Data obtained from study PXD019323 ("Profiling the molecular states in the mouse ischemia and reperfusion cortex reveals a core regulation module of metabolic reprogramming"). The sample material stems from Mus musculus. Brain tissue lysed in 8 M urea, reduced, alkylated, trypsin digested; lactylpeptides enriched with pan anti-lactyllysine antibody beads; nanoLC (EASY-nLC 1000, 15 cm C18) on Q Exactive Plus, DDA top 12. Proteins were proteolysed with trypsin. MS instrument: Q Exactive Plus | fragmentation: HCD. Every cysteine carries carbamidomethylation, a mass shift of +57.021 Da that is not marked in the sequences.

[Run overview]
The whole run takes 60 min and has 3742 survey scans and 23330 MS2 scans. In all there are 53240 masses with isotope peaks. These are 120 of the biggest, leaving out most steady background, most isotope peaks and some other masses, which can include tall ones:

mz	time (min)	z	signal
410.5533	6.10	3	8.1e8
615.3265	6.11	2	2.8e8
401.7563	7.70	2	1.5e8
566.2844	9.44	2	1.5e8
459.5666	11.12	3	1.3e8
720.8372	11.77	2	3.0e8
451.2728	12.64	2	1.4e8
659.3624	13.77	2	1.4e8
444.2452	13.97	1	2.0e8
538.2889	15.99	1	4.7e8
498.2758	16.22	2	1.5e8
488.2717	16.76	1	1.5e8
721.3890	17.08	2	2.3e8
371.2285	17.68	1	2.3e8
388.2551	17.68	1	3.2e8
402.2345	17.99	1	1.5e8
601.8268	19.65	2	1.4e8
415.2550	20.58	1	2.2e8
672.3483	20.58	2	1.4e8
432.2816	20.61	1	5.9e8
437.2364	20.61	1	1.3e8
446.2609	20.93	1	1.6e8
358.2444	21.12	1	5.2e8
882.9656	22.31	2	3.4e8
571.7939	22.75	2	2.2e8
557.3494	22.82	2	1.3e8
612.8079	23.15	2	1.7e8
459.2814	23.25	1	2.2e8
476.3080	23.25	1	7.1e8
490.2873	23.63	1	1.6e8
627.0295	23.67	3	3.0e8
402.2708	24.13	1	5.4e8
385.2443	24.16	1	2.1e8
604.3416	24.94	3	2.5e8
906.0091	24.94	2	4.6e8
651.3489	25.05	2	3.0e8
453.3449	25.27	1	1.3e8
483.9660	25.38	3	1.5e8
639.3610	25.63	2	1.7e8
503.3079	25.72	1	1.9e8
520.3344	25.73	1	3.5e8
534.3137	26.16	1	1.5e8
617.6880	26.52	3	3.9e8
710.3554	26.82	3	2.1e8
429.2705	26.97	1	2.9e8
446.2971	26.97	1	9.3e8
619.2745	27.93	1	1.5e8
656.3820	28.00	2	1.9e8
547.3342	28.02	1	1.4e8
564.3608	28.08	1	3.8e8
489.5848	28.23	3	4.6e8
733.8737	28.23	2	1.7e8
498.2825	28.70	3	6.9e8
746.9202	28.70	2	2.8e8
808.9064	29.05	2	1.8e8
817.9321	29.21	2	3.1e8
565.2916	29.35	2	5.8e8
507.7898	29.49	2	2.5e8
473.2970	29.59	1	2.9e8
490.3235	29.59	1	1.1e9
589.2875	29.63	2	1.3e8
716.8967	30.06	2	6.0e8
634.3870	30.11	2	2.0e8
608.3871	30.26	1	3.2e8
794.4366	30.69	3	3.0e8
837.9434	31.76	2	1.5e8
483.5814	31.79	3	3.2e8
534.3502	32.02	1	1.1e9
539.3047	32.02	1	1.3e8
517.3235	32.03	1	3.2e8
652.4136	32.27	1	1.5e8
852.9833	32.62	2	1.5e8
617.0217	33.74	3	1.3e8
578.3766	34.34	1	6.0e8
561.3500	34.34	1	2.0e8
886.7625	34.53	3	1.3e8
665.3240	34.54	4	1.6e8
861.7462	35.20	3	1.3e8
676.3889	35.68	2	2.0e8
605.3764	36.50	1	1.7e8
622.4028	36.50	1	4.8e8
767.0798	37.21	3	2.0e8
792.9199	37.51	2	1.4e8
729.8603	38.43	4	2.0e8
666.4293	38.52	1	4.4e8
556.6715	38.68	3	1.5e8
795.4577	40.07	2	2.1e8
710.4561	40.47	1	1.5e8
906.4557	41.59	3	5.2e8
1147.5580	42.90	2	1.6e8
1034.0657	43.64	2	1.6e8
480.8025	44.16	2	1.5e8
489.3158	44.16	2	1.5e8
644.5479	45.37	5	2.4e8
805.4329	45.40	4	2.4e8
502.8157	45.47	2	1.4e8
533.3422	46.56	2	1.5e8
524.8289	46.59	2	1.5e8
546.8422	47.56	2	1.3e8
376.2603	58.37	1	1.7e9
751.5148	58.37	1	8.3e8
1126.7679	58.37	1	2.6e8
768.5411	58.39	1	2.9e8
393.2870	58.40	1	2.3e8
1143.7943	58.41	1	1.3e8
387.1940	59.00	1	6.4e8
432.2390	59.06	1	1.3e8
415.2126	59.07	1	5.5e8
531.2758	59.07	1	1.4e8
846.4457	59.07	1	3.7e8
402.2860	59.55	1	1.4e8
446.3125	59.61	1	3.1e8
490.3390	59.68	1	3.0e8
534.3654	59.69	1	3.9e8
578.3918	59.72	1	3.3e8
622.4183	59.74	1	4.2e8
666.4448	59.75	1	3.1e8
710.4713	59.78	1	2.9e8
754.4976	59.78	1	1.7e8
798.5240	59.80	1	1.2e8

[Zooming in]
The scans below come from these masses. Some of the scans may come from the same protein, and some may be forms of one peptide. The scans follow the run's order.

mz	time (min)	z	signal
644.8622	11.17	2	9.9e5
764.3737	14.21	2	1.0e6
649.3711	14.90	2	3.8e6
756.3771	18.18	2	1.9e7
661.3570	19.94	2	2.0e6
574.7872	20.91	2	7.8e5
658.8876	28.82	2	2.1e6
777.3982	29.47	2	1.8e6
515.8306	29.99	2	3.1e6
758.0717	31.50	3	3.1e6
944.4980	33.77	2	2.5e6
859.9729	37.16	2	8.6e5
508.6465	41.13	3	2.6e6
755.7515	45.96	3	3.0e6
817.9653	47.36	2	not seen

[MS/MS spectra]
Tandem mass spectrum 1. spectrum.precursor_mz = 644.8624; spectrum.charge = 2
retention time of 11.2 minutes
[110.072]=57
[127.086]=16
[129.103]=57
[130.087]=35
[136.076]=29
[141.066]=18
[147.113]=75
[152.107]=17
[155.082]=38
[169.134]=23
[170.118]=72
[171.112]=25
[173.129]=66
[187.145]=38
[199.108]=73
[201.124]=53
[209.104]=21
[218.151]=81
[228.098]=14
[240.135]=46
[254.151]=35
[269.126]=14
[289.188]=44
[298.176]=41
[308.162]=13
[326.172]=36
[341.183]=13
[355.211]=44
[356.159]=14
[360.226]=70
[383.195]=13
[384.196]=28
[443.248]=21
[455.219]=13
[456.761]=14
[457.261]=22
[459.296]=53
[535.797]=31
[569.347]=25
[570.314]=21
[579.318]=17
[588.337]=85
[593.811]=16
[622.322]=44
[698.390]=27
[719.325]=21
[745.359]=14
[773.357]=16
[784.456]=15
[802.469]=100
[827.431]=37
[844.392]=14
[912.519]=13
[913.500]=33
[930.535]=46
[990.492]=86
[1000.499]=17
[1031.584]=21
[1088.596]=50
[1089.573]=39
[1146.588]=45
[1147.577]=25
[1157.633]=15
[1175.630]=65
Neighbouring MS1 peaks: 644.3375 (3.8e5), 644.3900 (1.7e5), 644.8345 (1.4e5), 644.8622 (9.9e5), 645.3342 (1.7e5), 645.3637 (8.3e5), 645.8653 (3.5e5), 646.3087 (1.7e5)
Top hit: ISGTQK[hydroxyisobutyryl]EVAAAK [high, 90%]
Matched peaks: 802.469 y7 | 588.337 y6 | 218.151 y2 | 147.113 y1 | 360.226 y4 | 173.129 a2 | 1175.630 y11 | 129.103 y1-18 | 201.124 b2 | 459.296 y5 | 1088.596 y10 | 240.135 b3-18 | 930.535 y8 | 289.188 y3 | 130.087 y1-17 | 913.500 y8-17 | 535.797 y10-18(2+) | 171.112 int VA | 443.248 int K[hydroxyisobutyryl]EV | 1031.584 y9 | 579.318 y11-18(2+) | 784.456 y7-18 | 456.761 y8-18(2+) | 912.519 y8-18 | 341.183 b4-18

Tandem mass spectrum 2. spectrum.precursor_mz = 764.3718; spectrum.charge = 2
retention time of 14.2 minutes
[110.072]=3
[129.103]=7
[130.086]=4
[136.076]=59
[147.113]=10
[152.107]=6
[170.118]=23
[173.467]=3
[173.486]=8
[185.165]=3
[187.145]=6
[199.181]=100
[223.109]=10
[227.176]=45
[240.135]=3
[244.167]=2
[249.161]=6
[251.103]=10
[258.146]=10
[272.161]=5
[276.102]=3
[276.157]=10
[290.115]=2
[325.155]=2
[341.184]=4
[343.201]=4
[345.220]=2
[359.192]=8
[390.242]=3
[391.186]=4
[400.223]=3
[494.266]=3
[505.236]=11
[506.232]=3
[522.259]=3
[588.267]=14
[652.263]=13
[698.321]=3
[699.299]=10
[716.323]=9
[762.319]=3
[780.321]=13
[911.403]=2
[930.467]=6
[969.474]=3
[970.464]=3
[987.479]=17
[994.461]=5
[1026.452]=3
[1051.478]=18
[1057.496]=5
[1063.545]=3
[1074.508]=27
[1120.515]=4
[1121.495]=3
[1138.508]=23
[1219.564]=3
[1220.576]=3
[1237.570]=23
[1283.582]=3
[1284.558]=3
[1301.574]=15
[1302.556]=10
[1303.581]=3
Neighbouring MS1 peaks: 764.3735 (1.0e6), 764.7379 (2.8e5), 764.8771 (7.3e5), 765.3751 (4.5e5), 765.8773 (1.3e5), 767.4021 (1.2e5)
Top hit: LIYSGK[hydroxyisobutyryl]QM[Oxidation]NDEK [high, 90%]
Matched peaks: 199.181 a2 | 136.076 Y immonium | 227.176 b2 | 1074.508 y9-64 | 1138.508 y9 | 1237.570 y10-64 | 1051.478 y8 | 987.479 y8-64 | 1301.574 y10 | 588.267 y5-64 | 780.321 y6 | 652.263 y5 | 223.109 int YS-28 | 276.157 y2 | 251.103 int YS | 147.113 y1 | 258.146 y2-18 | 716.323 y6-64 | 359.192 int SGK[hydroxyisobutyryl] | 129.103 y1-18 | 994.461 y7 | 272.161 int GK[hydroxyisobutyryl] | 341.184 int SGK[hydroxyisobutyryl]-18 | 343.201 int K[hydroxyisobutyryl]Q | 391.186 y3 | 130.086 y1-17 | 390.242 b3 | 400.223 int GK[hydroxyisobutyryl]Q | 276.102 int QM[Oxidation] | 762.319 y6-18 | 522.259 int YSGK[hydroxyisobutyryl] | 1284.558 y10-17 | 244.167 int GK[hydroxyisobutyryl]-28

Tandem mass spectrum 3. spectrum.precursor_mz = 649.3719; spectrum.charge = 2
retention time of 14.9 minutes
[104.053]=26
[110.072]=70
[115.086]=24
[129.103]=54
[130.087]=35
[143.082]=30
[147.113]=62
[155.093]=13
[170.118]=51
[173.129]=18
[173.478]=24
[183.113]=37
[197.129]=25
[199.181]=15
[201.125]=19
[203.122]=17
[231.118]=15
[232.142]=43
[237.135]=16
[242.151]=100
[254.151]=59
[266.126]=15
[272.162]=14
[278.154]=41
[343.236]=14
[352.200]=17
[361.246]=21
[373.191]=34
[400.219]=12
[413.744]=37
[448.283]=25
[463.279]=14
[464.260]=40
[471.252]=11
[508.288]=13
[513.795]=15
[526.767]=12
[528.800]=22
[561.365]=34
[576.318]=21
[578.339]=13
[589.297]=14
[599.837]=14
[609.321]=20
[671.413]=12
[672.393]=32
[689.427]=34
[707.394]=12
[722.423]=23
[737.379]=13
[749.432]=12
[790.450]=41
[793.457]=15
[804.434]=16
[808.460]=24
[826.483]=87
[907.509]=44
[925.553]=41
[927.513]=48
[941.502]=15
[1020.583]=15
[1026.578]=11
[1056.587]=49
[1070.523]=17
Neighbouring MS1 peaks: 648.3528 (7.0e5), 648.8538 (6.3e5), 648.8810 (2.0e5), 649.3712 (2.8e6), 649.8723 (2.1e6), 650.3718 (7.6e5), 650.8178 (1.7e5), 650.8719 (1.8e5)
Top hit: AAVMVHQLSK[hydroxyisobutyryl]K [high, 90%]
Matched peaks: 242.151 b3 | 826.483 y6 | 110.072 H immonium | 147.113 y1 | 129.103 y1-18 | 1056.587 y8 | 925.553 y7 | 183.113 int LS-18 | 413.744 y6(2+) | 130.087 y1-17 | 373.191 b4 | 561.365 y4 | 689.427 y5 | 672.393 y5-17 | 143.082 b2 | 104.053 M immonium | 448.283 y3 | 115.086 a2 | 528.800 y8(2+) | 576.318 b10(2+) | 361.246 y2 | 609.321 b6 | 201.125 int LS | 173.129 int LS-28 | 203.122 int VM-28 | 237.135 int VH | 266.126 int HQ | 231.118 int VM | 343.236 y2-18 | 463.279 y7(2+) | 578.339 y9(2+) | 737.379 b7 | 671.413 y5-18

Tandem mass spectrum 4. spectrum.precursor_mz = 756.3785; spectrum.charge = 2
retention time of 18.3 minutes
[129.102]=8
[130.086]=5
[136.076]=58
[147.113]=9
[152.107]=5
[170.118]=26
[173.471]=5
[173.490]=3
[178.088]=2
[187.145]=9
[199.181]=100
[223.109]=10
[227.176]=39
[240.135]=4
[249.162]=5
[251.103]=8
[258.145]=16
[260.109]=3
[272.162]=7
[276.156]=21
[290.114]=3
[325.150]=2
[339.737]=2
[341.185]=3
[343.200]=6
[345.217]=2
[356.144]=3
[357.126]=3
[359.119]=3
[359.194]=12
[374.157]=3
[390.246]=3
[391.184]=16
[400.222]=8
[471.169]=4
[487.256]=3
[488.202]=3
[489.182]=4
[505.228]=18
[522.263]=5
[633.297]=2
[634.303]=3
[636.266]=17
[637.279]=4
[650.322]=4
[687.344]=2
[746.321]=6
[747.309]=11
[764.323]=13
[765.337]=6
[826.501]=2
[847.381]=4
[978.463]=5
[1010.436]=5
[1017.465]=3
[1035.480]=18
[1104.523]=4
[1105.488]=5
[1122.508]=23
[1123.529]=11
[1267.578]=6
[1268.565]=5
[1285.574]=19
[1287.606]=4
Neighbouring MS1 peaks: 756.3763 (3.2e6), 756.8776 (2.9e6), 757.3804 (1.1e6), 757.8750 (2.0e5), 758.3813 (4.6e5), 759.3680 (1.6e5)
Compared with scan 2, this peptide measures about 15.99 Da lighter. Recurring here: that scan's b2, y1, y2 and y3. Moved by the same mass: scan 2's y5 to 636.266, y6 to 764.323, y7 to 978.463, y8 to 1035.480, y9 to 1122.508.
Top hit: LIYSGK[hydroxyisobutyryl]QMNDEK [high, 90%]
Matched peaks: 199.181 a2 | 136.076 Y immonium | 227.176 b2 | 1122.508 y9 | 276.156 y2 | 1285.574 y10 | 505.228 y4 | 1035.480 y8 | 636.266 y5 | 391.184 y3 | 258.145 y2-18 | 764.323 y6 | 359.194 int SGK[hydroxyisobutyryl] | 747.309 y6-17 | 223.109 int YS-28 | 147.113 y1 | 251.103 int YS | 129.102 y1-18 | 400.222 int GK[hydroxyisobutyryl]Q | 272.162 int GK[hydroxyisobutyryl] | 343.200 int K[hydroxyisobutyryl]Q | 746.321 y6-18 | 1267.578 y10-18 | 978.463 y7 | 130.086 y1-17 | 1268.565 y10-17 | 1105.488 y9-17 | 487.256 int SGK[hydroxyisobutyryl]Q | 488.202 y4-17 | 341.185 int SGK[hydroxyisobutyryl]-18 | 1017.465 y8-18 | 359.119 int NDE | 374.157 y3-17 | 260.109 int QM

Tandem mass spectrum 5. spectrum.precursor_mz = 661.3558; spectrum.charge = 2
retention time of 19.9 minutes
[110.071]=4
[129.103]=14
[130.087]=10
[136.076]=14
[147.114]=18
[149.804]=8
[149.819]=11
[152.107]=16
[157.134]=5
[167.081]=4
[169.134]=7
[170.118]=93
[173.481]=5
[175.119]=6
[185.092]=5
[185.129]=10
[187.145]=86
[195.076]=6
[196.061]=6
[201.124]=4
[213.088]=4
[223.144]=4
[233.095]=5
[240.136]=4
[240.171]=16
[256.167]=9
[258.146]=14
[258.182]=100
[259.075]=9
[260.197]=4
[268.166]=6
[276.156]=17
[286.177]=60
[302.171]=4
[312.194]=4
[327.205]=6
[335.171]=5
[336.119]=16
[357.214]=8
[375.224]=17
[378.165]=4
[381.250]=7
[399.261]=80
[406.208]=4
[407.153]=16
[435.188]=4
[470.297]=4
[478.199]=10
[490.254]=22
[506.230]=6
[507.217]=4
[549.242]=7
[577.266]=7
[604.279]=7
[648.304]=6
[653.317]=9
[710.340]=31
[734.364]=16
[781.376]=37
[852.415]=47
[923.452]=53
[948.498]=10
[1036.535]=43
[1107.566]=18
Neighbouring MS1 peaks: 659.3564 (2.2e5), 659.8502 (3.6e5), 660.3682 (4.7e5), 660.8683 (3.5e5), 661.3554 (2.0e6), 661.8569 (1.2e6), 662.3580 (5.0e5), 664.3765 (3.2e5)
Top hit: K[hydroxyisobutyryl]ALAAAGYDVEK [high, 90%]
Matched peaks: 258.182 a2 | 187.145 a1 | 399.261 b3 | 286.177 b2 | 923.452 y9 | 852.415 y8 | 1036.535 y10 | 781.376 y7 | 710.340 y6 | 490.254 y4 | 147.114 y1 | 1107.566 y11 | 375.224 y3 | 276.156 y2 | 336.119 int GYD | 258.146 y2-18 | 136.076 Y immonium | 129.103 y1-18 | 185.129 int AL | 130.087 y1-17 | 256.167 int ALA | 653.317 y5 | 357.214 y3-18 | 381.250 b3-18 | 327.205 int ALAA | 268.166 b2-18 | 157.134 int AL-28 | 470.297 b4 | 378.165 int YDV | 435.188 int GYDV

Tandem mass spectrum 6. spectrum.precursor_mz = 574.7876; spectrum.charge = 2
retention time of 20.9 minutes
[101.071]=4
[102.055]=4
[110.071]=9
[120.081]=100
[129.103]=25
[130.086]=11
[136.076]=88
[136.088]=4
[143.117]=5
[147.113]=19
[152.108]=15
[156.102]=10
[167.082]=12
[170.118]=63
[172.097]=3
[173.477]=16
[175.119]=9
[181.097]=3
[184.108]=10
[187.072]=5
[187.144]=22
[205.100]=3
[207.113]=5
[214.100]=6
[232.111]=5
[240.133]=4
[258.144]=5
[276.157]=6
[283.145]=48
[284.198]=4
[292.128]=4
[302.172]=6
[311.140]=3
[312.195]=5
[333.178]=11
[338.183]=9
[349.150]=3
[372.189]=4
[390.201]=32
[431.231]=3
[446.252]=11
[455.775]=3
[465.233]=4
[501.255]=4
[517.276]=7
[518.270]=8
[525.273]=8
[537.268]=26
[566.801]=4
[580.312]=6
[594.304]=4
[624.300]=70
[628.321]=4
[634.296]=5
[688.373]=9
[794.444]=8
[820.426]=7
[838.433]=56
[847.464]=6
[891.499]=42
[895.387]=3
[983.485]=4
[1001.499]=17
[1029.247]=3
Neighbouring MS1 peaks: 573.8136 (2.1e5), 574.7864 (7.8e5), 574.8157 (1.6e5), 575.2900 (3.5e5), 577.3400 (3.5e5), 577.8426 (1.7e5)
Top hit: FYK[hydroxyisobutyryl]SFGGEK [high, 90%]
Matched peaks: 120.081 F immonium | 136.076 Y immonium | 624.300 y6 | 838.433 y7 | 283.145 a2 | 390.201 y4 | 537.268 y5 | 129.103 y1-18 | 147.113 y1 | 1001.499 y8 | 333.178 y3 | 130.086 y1-17 | 525.273 b3 | 820.426 y7-18 | 276.157 y2 | 302.172 int K[hydroxyisobutyryl]S | 258.144 y2-18 | 187.072 int GE | 372.189 y4-18 | 501.255 y8(2+) | 292.128 int SFG | 465.233 int YK[hydroxyisobutyryl]S | 102.055 E immonium | 983.485 y8-18 | 311.140 b2 | 349.150 int SFGG | 205.100 int FG

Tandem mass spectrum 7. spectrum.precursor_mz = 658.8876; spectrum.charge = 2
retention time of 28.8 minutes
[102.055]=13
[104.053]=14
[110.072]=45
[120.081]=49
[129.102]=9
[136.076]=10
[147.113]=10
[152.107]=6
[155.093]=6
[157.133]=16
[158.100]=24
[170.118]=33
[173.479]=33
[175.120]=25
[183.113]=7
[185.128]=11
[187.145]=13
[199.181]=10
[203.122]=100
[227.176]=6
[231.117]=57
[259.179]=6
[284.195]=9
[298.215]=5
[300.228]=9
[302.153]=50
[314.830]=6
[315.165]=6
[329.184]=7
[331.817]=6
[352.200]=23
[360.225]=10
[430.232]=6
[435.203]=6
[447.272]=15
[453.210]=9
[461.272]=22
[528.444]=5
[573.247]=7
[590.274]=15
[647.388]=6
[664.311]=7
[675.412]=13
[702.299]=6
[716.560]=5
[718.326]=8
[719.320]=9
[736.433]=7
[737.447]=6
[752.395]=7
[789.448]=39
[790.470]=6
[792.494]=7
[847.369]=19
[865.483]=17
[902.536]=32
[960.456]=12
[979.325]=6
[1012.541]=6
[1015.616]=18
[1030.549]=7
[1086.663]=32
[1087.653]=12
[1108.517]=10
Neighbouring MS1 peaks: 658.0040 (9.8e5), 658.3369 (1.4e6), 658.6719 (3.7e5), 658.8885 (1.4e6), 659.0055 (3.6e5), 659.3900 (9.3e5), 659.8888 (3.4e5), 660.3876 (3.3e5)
Top hit: MVALLNK[hydroxyisobutyryl]TNVK [high, 90%]
Matched peaks: 203.122 a2 | 231.117 b2 | 302.153 b3 | 789.448 y6 | 902.536 y7 | 1086.663 y9 | 461.272 y4 | 1015.616 y8 | 104.053 M immonium | 675.412 y5 | 147.113 y1 | 360.225 y3 | 129.102 y1-18 | 284.195 int VAL | 430.232 int NK[hydroxyisobutyryl]T | 315.165 int TNV | 298.215 int ALL

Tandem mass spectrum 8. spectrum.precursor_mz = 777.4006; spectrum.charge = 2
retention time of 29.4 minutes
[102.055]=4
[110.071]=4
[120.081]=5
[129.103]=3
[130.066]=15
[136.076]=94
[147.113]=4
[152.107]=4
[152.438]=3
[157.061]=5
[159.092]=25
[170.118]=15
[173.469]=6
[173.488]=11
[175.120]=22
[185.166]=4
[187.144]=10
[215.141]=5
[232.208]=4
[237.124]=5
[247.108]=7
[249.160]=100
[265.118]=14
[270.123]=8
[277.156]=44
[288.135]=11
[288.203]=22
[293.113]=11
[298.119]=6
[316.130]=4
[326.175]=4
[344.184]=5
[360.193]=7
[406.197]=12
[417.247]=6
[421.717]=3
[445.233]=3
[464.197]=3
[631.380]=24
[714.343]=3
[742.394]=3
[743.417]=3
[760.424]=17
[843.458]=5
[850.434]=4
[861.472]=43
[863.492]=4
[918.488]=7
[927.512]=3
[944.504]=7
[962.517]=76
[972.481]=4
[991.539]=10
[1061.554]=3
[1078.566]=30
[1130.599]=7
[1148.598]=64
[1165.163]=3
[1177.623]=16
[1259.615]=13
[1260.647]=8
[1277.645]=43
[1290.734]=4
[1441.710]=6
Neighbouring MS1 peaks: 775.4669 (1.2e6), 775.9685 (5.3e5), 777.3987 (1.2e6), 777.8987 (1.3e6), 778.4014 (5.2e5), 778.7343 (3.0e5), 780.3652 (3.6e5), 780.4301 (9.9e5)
Top hit: LYEWTTEK[hydroxyisobutyryl]ELR [high, 90%]
Matched peaks: 249.160 a2 | 136.076 Y immonium | 962.517 y7 | 1148.598 y8 | 277.156 b2 | 1277.645 y9 | 861.472 y6 | 159.092 W immonium | 631.380 y4 | 175.120 y1 | 288.203 y2 | 760.424 y5 | 265.118 int YE-28 | 406.197 b3 | 293.113 int YE | 288.135 int WT | 270.123 int WT-18 | 944.504 y7-18 | 417.247 y3 | 298.119 int EW-18 | 344.184 int EK[hydroxyisobutyryl] | 843.458 y6-18 | 316.130 int EW | 326.175 int EK[hydroxyisobutyryl]-18 | 102.055 E immonium | 445.233 int TEK[hydroxyisobutyryl]

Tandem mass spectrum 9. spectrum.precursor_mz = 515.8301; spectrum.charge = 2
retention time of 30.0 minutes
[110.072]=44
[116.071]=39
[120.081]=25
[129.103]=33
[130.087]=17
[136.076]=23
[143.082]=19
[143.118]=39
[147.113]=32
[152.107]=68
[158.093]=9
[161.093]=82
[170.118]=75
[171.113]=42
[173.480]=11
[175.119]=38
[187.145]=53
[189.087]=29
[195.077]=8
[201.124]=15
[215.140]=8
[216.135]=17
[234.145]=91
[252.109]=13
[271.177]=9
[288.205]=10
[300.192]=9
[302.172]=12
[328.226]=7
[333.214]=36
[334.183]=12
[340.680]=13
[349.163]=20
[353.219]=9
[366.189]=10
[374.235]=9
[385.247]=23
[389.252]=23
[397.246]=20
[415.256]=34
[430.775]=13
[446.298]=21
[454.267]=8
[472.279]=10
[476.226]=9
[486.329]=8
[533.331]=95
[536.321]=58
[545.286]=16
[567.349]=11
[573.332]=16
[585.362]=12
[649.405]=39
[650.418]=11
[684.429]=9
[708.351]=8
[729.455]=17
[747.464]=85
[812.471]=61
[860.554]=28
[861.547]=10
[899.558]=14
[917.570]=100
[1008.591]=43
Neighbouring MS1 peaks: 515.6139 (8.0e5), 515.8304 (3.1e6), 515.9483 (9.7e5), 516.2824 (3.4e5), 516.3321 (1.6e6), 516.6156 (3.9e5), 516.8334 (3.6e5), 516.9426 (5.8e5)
Top hit: LGLK[hydroxyisobutyryl]SLVSK [high, 90%]
Matched peaks: 917.570 y8 | 533.331 y5 | 234.145 y2 | 747.464 y6 | 171.113 b2 | 143.118 a2 | 333.214 y3 | 415.256 int LK[hydroxyisobutyryl]S | 129.103 y1-18 | 147.113 y1 | 860.554 y7 | 385.247 int GLK[hydroxyisobutyryl] | 446.298 y4 | 397.246 int LK[hydroxyisobutyryl]S-18 | 216.135 y2-18 | 729.455 y6-18 | 130.087 y1-17 | 899.558 y8-18 | 430.775 y7(2+) | 585.362 b5 | 567.349 b5-18 | 472.279 int GLK[hydroxyisobutyryl]S | 374.235 y6(2+) | 300.192 int SLV | 215.140 y4-17(2+)

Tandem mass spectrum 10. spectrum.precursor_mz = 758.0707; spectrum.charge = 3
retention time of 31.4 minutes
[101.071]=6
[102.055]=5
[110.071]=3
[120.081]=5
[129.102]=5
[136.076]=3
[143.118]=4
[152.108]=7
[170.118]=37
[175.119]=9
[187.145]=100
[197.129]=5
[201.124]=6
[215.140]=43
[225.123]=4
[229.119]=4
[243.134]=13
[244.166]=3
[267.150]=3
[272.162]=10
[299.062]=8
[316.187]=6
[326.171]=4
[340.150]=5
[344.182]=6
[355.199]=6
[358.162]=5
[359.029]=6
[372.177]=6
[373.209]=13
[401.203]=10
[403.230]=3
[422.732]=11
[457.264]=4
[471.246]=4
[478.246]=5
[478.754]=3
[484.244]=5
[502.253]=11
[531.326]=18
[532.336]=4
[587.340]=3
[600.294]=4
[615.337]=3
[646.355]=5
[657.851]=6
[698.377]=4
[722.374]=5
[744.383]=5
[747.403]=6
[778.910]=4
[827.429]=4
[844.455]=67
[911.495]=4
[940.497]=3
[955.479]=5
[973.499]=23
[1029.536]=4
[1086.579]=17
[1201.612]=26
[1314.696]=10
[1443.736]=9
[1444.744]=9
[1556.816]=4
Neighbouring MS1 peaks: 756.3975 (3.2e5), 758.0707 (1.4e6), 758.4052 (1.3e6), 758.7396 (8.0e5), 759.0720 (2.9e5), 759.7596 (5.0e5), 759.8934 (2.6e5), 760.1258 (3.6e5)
Top hit: TLTGK[hydroxyisobutyryl]EIEIDIEPTDKVER [high, 90%]
Matched peaks: 187.145 a2 | 844.455 y7 | 215.140 b2 | 1201.612 y10 | 973.499 y8 | 531.326 y4 | 1086.579 y9 | 243.134 int EI | 373.209 b4 | 502.253 int TGK[hydroxyisobutyryl]E | 422.732 y7(2+) | 401.203 int GK[hydroxyisobutyryl]E | 272.162 int GK[hydroxyisobutyryl] | 1314.696 y11 | 1444.744 y12 isotope | 1443.736 y12 | 175.119 y1 | 355.199 b4-18 | 747.403 y6 | 657.851 y11(2+) | 344.182 int K[hydroxyisobutyryl]E | 201.124 int ID-28 | 316.187 b3 | 372.177 int EIE | 197.129 b2-18 | 478.246 y8-18(2+) | 340.150 int EID-18 | 646.355 y5 | 722.374 y12(2+) | 102.055 E immonium | 955.479 y8-18 | 358.162 int EID | 827.429 y7-17 | 229.119 int ID | 698.377 b6-18 | 778.910 y13(2+) | 1556.816 y13 | 225.123 int EI-18 | 457.264 int K[hydroxyisobutyryl]EI | 326.171 int K[hydroxyisobutyryl]E-18 | 471.246 b8-17(2+) | 1029.536 y17(2+) | 244.166 int GK[hydroxyisobutyryl]-28 | 940.497 b8-18 | 403.230 y3 | 587.340 b5

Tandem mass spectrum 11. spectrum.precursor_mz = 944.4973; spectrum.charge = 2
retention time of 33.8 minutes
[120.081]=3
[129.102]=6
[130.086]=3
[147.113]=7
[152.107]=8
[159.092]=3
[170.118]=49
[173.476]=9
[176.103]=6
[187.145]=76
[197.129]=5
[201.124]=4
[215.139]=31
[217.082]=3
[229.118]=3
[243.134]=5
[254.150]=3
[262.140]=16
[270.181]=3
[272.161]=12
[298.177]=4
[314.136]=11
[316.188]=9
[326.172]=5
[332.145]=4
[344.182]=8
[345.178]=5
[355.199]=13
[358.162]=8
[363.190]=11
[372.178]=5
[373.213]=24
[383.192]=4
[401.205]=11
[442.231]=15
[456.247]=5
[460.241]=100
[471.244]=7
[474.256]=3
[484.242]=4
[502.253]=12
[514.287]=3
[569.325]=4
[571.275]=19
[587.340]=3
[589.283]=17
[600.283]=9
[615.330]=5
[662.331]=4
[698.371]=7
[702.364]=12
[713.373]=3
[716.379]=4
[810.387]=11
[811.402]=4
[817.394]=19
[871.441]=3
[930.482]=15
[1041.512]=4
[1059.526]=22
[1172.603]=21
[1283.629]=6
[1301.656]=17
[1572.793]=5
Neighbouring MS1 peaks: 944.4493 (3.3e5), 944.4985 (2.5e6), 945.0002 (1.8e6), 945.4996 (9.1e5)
Relative to scan 10, this peptide measures about 384.21 Da lighter. Shared peaks include scan 10's b2, b3, b4 and b5. Shifted by that mass: scan 10's y4 to 147.113 (y1 here), y5 to 262.140 (y2 here), y6 to 363.190 (y3 here), y7 to 460.241 (y4 here), y8 to 589.283 (y5 here).
Top hit: TLTGK[hydroxyisobutyryl]EIEIDIEPTDK [high, 90%]
Matched peaks: 460.241 y4 | 187.145 a2 | 215.139 b2 | 373.213 b4 | 1059.526 y9 | 1172.603 y10 | 817.394 y7 | 571.275 y5-18 | 1301.656 y11 | 589.283 y5 | 262.140 y2 | 930.482 y8 | 442.231 y4-18 | 355.199 b4-18 | 272.161 int GK[hydroxyisobutyryl] | 702.364 y6 | 502.253 int TGK[hydroxyisobutyryl]E | 363.190 y3 | 314.136 int PTD | 401.205 int GK[hydroxyisobutyryl]E | 316.188 b3 | 358.162 int EID | 344.182 int K[hydroxyisobutyryl]E | 147.113 y1 | 471.244 b8-17(2+) | 698.371 b6-18 | 129.102 y1-18 | 1283.629 y11-18 | 1572.793 y13 | 345.178 y3-18 | 243.134 int EI | 197.129 b2-18 | 372.178 int EIE | 326.172 int K[hydroxyisobutyryl]E-18 | 716.379 b6 | 383.192 int GK[hydroxyisobutyryl]E-18 | 298.177 b3-18 | 1041.512 y9-18 | 569.325 b5-18 | 201.124 int ID-28 | 217.082 int TD | 130.086 y1-17 | 587.340 b5 | 871.441 b15(2+) | 514.287 int GK[hydroxyisobutyryl]EI | 229.118 int ID

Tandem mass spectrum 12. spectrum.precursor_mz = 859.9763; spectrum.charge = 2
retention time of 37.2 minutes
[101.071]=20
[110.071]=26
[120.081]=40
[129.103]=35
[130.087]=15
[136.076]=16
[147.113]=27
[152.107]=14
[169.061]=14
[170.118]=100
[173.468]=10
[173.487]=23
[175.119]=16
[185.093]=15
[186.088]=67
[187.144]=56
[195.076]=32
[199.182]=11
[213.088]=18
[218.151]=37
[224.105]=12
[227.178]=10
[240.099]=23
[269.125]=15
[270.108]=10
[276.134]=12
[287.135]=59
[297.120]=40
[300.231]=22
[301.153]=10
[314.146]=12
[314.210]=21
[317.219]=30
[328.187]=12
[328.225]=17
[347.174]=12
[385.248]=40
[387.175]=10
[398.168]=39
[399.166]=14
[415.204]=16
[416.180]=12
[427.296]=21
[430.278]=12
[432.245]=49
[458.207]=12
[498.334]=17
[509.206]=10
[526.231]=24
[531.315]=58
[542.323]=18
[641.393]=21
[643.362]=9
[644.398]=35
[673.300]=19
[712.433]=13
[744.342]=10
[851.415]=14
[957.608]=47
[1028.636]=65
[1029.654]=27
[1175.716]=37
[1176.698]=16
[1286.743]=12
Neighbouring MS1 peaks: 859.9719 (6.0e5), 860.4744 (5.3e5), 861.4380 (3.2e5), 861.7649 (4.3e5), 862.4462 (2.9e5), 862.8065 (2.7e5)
Top hit: ETGQQFAVK[hydroxyisobutyryl]IVDVAK [high, 90%]
Matched peaks: 1028.636 y9 | 287.135 int TGQ | 531.315 y5 | 432.245 y4 | 957.608 y8 | 385.248 int AVK[hydroxyisobutyryl] | 120.081 F immonium | 398.168 b4-18 | 218.151 y2 | 1175.716 y10 | 129.103 y1-18 | 644.398 y6 | 317.219 y3 | 147.113 y1 | 526.231 b5-18 | 427.296 int VK[hydroxyisobutyryl]I | 101.071 Q immonium | 673.300 b6-18 | 542.323 int K[hydroxyisobutyryl]IVD | 213.088 b2-18 | 498.334 int AVK[hydroxyisobutyryl]I | 130.087 y1-17 | 269.125 int TGQ-18 | 328.187 int IVD | 314.146 int GQQ | 416.180 b4 | 1286.743 y11-17 | 347.174 int QFA | 744.342 b7-18 | 270.108 b3-18

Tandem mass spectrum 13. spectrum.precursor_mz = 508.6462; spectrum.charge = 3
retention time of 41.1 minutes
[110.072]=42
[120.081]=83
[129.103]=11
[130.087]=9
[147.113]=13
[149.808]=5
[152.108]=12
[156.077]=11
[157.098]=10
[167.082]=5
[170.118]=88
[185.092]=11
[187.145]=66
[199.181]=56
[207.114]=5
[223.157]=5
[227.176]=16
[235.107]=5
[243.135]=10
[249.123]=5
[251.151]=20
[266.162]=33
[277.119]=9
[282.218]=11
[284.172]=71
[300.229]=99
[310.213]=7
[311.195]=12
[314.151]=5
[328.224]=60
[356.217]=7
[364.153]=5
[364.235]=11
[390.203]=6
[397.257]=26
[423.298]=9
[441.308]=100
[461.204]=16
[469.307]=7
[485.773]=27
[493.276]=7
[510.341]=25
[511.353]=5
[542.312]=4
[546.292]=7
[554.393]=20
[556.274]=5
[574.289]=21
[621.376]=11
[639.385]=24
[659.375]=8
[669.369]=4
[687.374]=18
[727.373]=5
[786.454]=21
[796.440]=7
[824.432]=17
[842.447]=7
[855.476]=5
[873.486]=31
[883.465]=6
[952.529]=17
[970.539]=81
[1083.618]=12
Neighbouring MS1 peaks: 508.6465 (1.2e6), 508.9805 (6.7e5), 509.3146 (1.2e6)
Top hit: ILK[hydroxyisobutyryl]LPSFELLHK [high, 90%]
Matched peaks: 441.308 b3 | 300.229 int LK[hydroxyisobutyryl]-28 | 120.081 F immonium | 970.539 y8 | 284.172 y2 | 328.224 int LK[hydroxyisobutyryl] | 199.181 a2 | 110.072 H immonium | 266.162 y2-18 | 873.486 y7 | 485.773 y8(2+) | 397.257 y3 | 510.341 y4 | 639.385 y5 | 786.454 y6 | 574.289 int PSFEL | 251.151 int LH | 554.393 b4 | 687.374 int PSFELL | 952.529 y8-18 | 227.176 b2 | 461.204 int PSFE | 147.113 y1 | 1083.618 y9 | 129.103 y1-18 | 621.376 y5-18 | 185.092 int PS | 364.235 int LLH | 157.098 int PS-28 | 243.135 int EL | 130.087 y1-17 | 423.298 b3-18 | 277.119 int FE | 493.276 int ELLH | 356.217 int ELL | 390.203 int FEL | 235.107 int SF | 207.114 int SF-28 | 364.153 int SFE | 855.476 y7-18 | 223.157 int LH-28 | 249.123 int FE-28 | 167.082 int PS-18 | 542.312 y9(2+)

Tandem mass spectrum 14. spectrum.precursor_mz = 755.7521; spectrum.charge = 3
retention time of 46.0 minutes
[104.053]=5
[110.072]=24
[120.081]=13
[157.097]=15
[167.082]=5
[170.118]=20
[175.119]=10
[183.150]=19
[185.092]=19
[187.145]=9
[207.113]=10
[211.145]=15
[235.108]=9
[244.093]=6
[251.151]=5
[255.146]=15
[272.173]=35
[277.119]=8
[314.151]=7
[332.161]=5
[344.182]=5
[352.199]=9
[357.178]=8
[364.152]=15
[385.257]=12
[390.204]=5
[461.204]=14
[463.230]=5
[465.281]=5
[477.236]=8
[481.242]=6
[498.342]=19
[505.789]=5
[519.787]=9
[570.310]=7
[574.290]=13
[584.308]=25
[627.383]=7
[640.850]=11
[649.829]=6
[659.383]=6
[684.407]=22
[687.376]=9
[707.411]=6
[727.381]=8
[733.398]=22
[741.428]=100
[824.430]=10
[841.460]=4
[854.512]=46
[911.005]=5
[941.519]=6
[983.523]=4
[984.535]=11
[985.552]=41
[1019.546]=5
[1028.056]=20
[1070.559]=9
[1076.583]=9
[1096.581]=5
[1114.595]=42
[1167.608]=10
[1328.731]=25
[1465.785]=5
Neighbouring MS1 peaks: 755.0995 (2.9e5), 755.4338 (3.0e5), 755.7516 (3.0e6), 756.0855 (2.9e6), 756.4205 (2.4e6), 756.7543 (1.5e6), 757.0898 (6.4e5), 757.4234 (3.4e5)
Top hit: LPSFELLHK[hydroxyisobutyryl]EMLGGEIIPR [high, 90%]
Matched peaks: 741.428 y7 | 854.512 y8 | 1114.595 y10 | 985.552 y9 | 272.173 y2 | 1328.731 y11 | 110.072 H immonium | 684.407 y6 | 733.398 y12(2+) | 1028.056 y17(2+) | 183.150 a2 | 498.342 y4 | 185.092 int PS | 255.146 y2-17 | 211.145 b2 | 364.152 int SFE | 157.097 int PS-28 | 461.204 int PSFE | 574.290 b5 | 120.081 F immonium | 385.257 y3 | 984.535 y16(2+) | 640.850 b10(2+) | 207.113 int SF-28 | 175.119 y1 | 235.108 int SF | 352.199 int HK[hydroxyisobutyryl] | 1076.583 y18(2+) | 687.376 b6 | 477.236 int SFEL | 357.178 int LGGE | 277.119 int FE | 627.383 y5 | 314.151 int PSF-18 | 481.242 int HK[hydroxyisobutyryl]E | 659.383 a6 | 244.093 int GGE | 1019.546 y17-17(2+) | 167.082 int PS-18 | 1465.785 y12 | 251.151 int LH | 463.230 int HK[hydroxyisobutyryl]E-18 | 104.053 M immonium | 465.281 int LHK[hydroxyisobutyryl] | 344.182 int K[hydroxyisobutyryl]E | 390.204 int FEL | 332.161 int PSF | 1096.581 y10-18 | 911.005 y15(2+)

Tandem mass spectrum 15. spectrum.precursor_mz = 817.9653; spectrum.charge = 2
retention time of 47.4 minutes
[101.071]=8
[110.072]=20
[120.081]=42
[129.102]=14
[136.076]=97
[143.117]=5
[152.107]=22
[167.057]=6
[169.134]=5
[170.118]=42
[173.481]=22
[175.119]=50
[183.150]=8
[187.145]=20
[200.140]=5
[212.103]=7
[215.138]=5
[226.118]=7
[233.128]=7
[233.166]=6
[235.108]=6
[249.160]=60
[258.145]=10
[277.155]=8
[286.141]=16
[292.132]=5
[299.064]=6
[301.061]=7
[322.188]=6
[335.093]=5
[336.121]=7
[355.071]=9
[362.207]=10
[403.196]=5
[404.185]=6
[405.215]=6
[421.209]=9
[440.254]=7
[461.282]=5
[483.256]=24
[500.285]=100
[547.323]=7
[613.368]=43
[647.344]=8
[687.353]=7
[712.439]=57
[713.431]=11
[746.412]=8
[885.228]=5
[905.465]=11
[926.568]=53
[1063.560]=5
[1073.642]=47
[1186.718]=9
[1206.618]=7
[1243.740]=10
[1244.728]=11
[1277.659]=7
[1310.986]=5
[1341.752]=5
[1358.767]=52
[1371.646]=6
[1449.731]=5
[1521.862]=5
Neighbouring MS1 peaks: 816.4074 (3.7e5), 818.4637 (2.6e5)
Top hit: LYDGLFK[hydroxyisobutyryl]VIPLDR [high, 90%]
Matched peaks: 500.285 y4 | 136.076 Y immonium | 249.160 a2 | 712.439 y6 | 926.568 y7 | 1358.767 y11 | 175.119 y1 | 1073.642 y8 | 613.368 y5 | 120.081 F immonium | 483.256 y4-17 | 286.141 int DGL | 1243.740 y10 | 362.207 int FK[hydroxyisobutyryl] | 1186.718 y9 | 277.155 b2 | 336.121 int YDG | 1341.752 y11-17

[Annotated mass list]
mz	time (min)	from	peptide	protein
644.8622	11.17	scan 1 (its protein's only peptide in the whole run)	ISGTQK[hydroxyisobutyryl]EVAAAK	Tdrkh (rests on one peptide)
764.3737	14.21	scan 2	LIYSGK[hydroxyisobutyryl]QM[Oxidation]NDEK	Nedd8
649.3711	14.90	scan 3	AAVMVHQLSK[hydroxyisobutyryl]K	Ctnnb1
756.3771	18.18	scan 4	LIYSGK[hydroxyisobutyryl]QMNDEK	Nedd8
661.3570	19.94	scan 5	K[hydroxyisobutyryl]ALAAAGYDVEK	H1-2 (or a close relative)
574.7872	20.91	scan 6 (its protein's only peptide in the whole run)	FYK[hydroxyisobutyryl]SFGGEK	Tm9sf2 (rests on one peptide)
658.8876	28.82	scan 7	MVALLNK[hydroxyisobutyryl]TNVK	Ctnnb1
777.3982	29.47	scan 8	LYEWTTEK[hydroxyisobutyryl]ELR	Ddb1
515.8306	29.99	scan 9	LGLK[hydroxyisobutyryl]SLVSK	H1-2 (or a close relative)
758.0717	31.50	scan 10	TLTGK[hydroxyisobutyryl]EIEIDIEPTDKVER	Nedd8
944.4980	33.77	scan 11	TLTGK[hydroxyisobutyryl]EIEIDIEPTDK	Nedd8
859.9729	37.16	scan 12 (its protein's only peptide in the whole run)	ETGQQFAVK[hydroxyisobutyryl]IVDVAK	Cask (rests on one peptide)
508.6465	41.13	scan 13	ILK[hydroxyisobutyryl]LPSFELLHK	Ddb1
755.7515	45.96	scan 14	LPSFELLHK[hydroxyisobutyryl]EMLGGEIIPR	Ddb1
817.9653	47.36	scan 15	LYDGLFK[hydroxyisobutyryl]VIPLDR	Ddb1

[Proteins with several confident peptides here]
- Scans 2, 4, 10 and 11: 3 peptides of Ubiquitin-like protein NEDD8 (Nedd8, P29595). These scans cover residues 7-25 and 43-54 of its 81 residues.
- Scans 3 and 7: 2 peptides of Catenin beta-1 (Ctnnb1, Q02248). These scans cover residues 171-181 and 282-292 of its 781 residues.
- Scans 5 and 9: 2 peptides of Histone H1.2 (H1-2, P15864). These scans cover residues 64-75 and 82-90 of its 212 residues. Each could also come from a close relative.
- Scans 8, 13, 14 and 15: 4 peptides of DNA damage-binding protein 1 (Ddb1, Q3U1J4). These scans cover residues 135-147, 568-589 and 890-900 of its 1140 residues.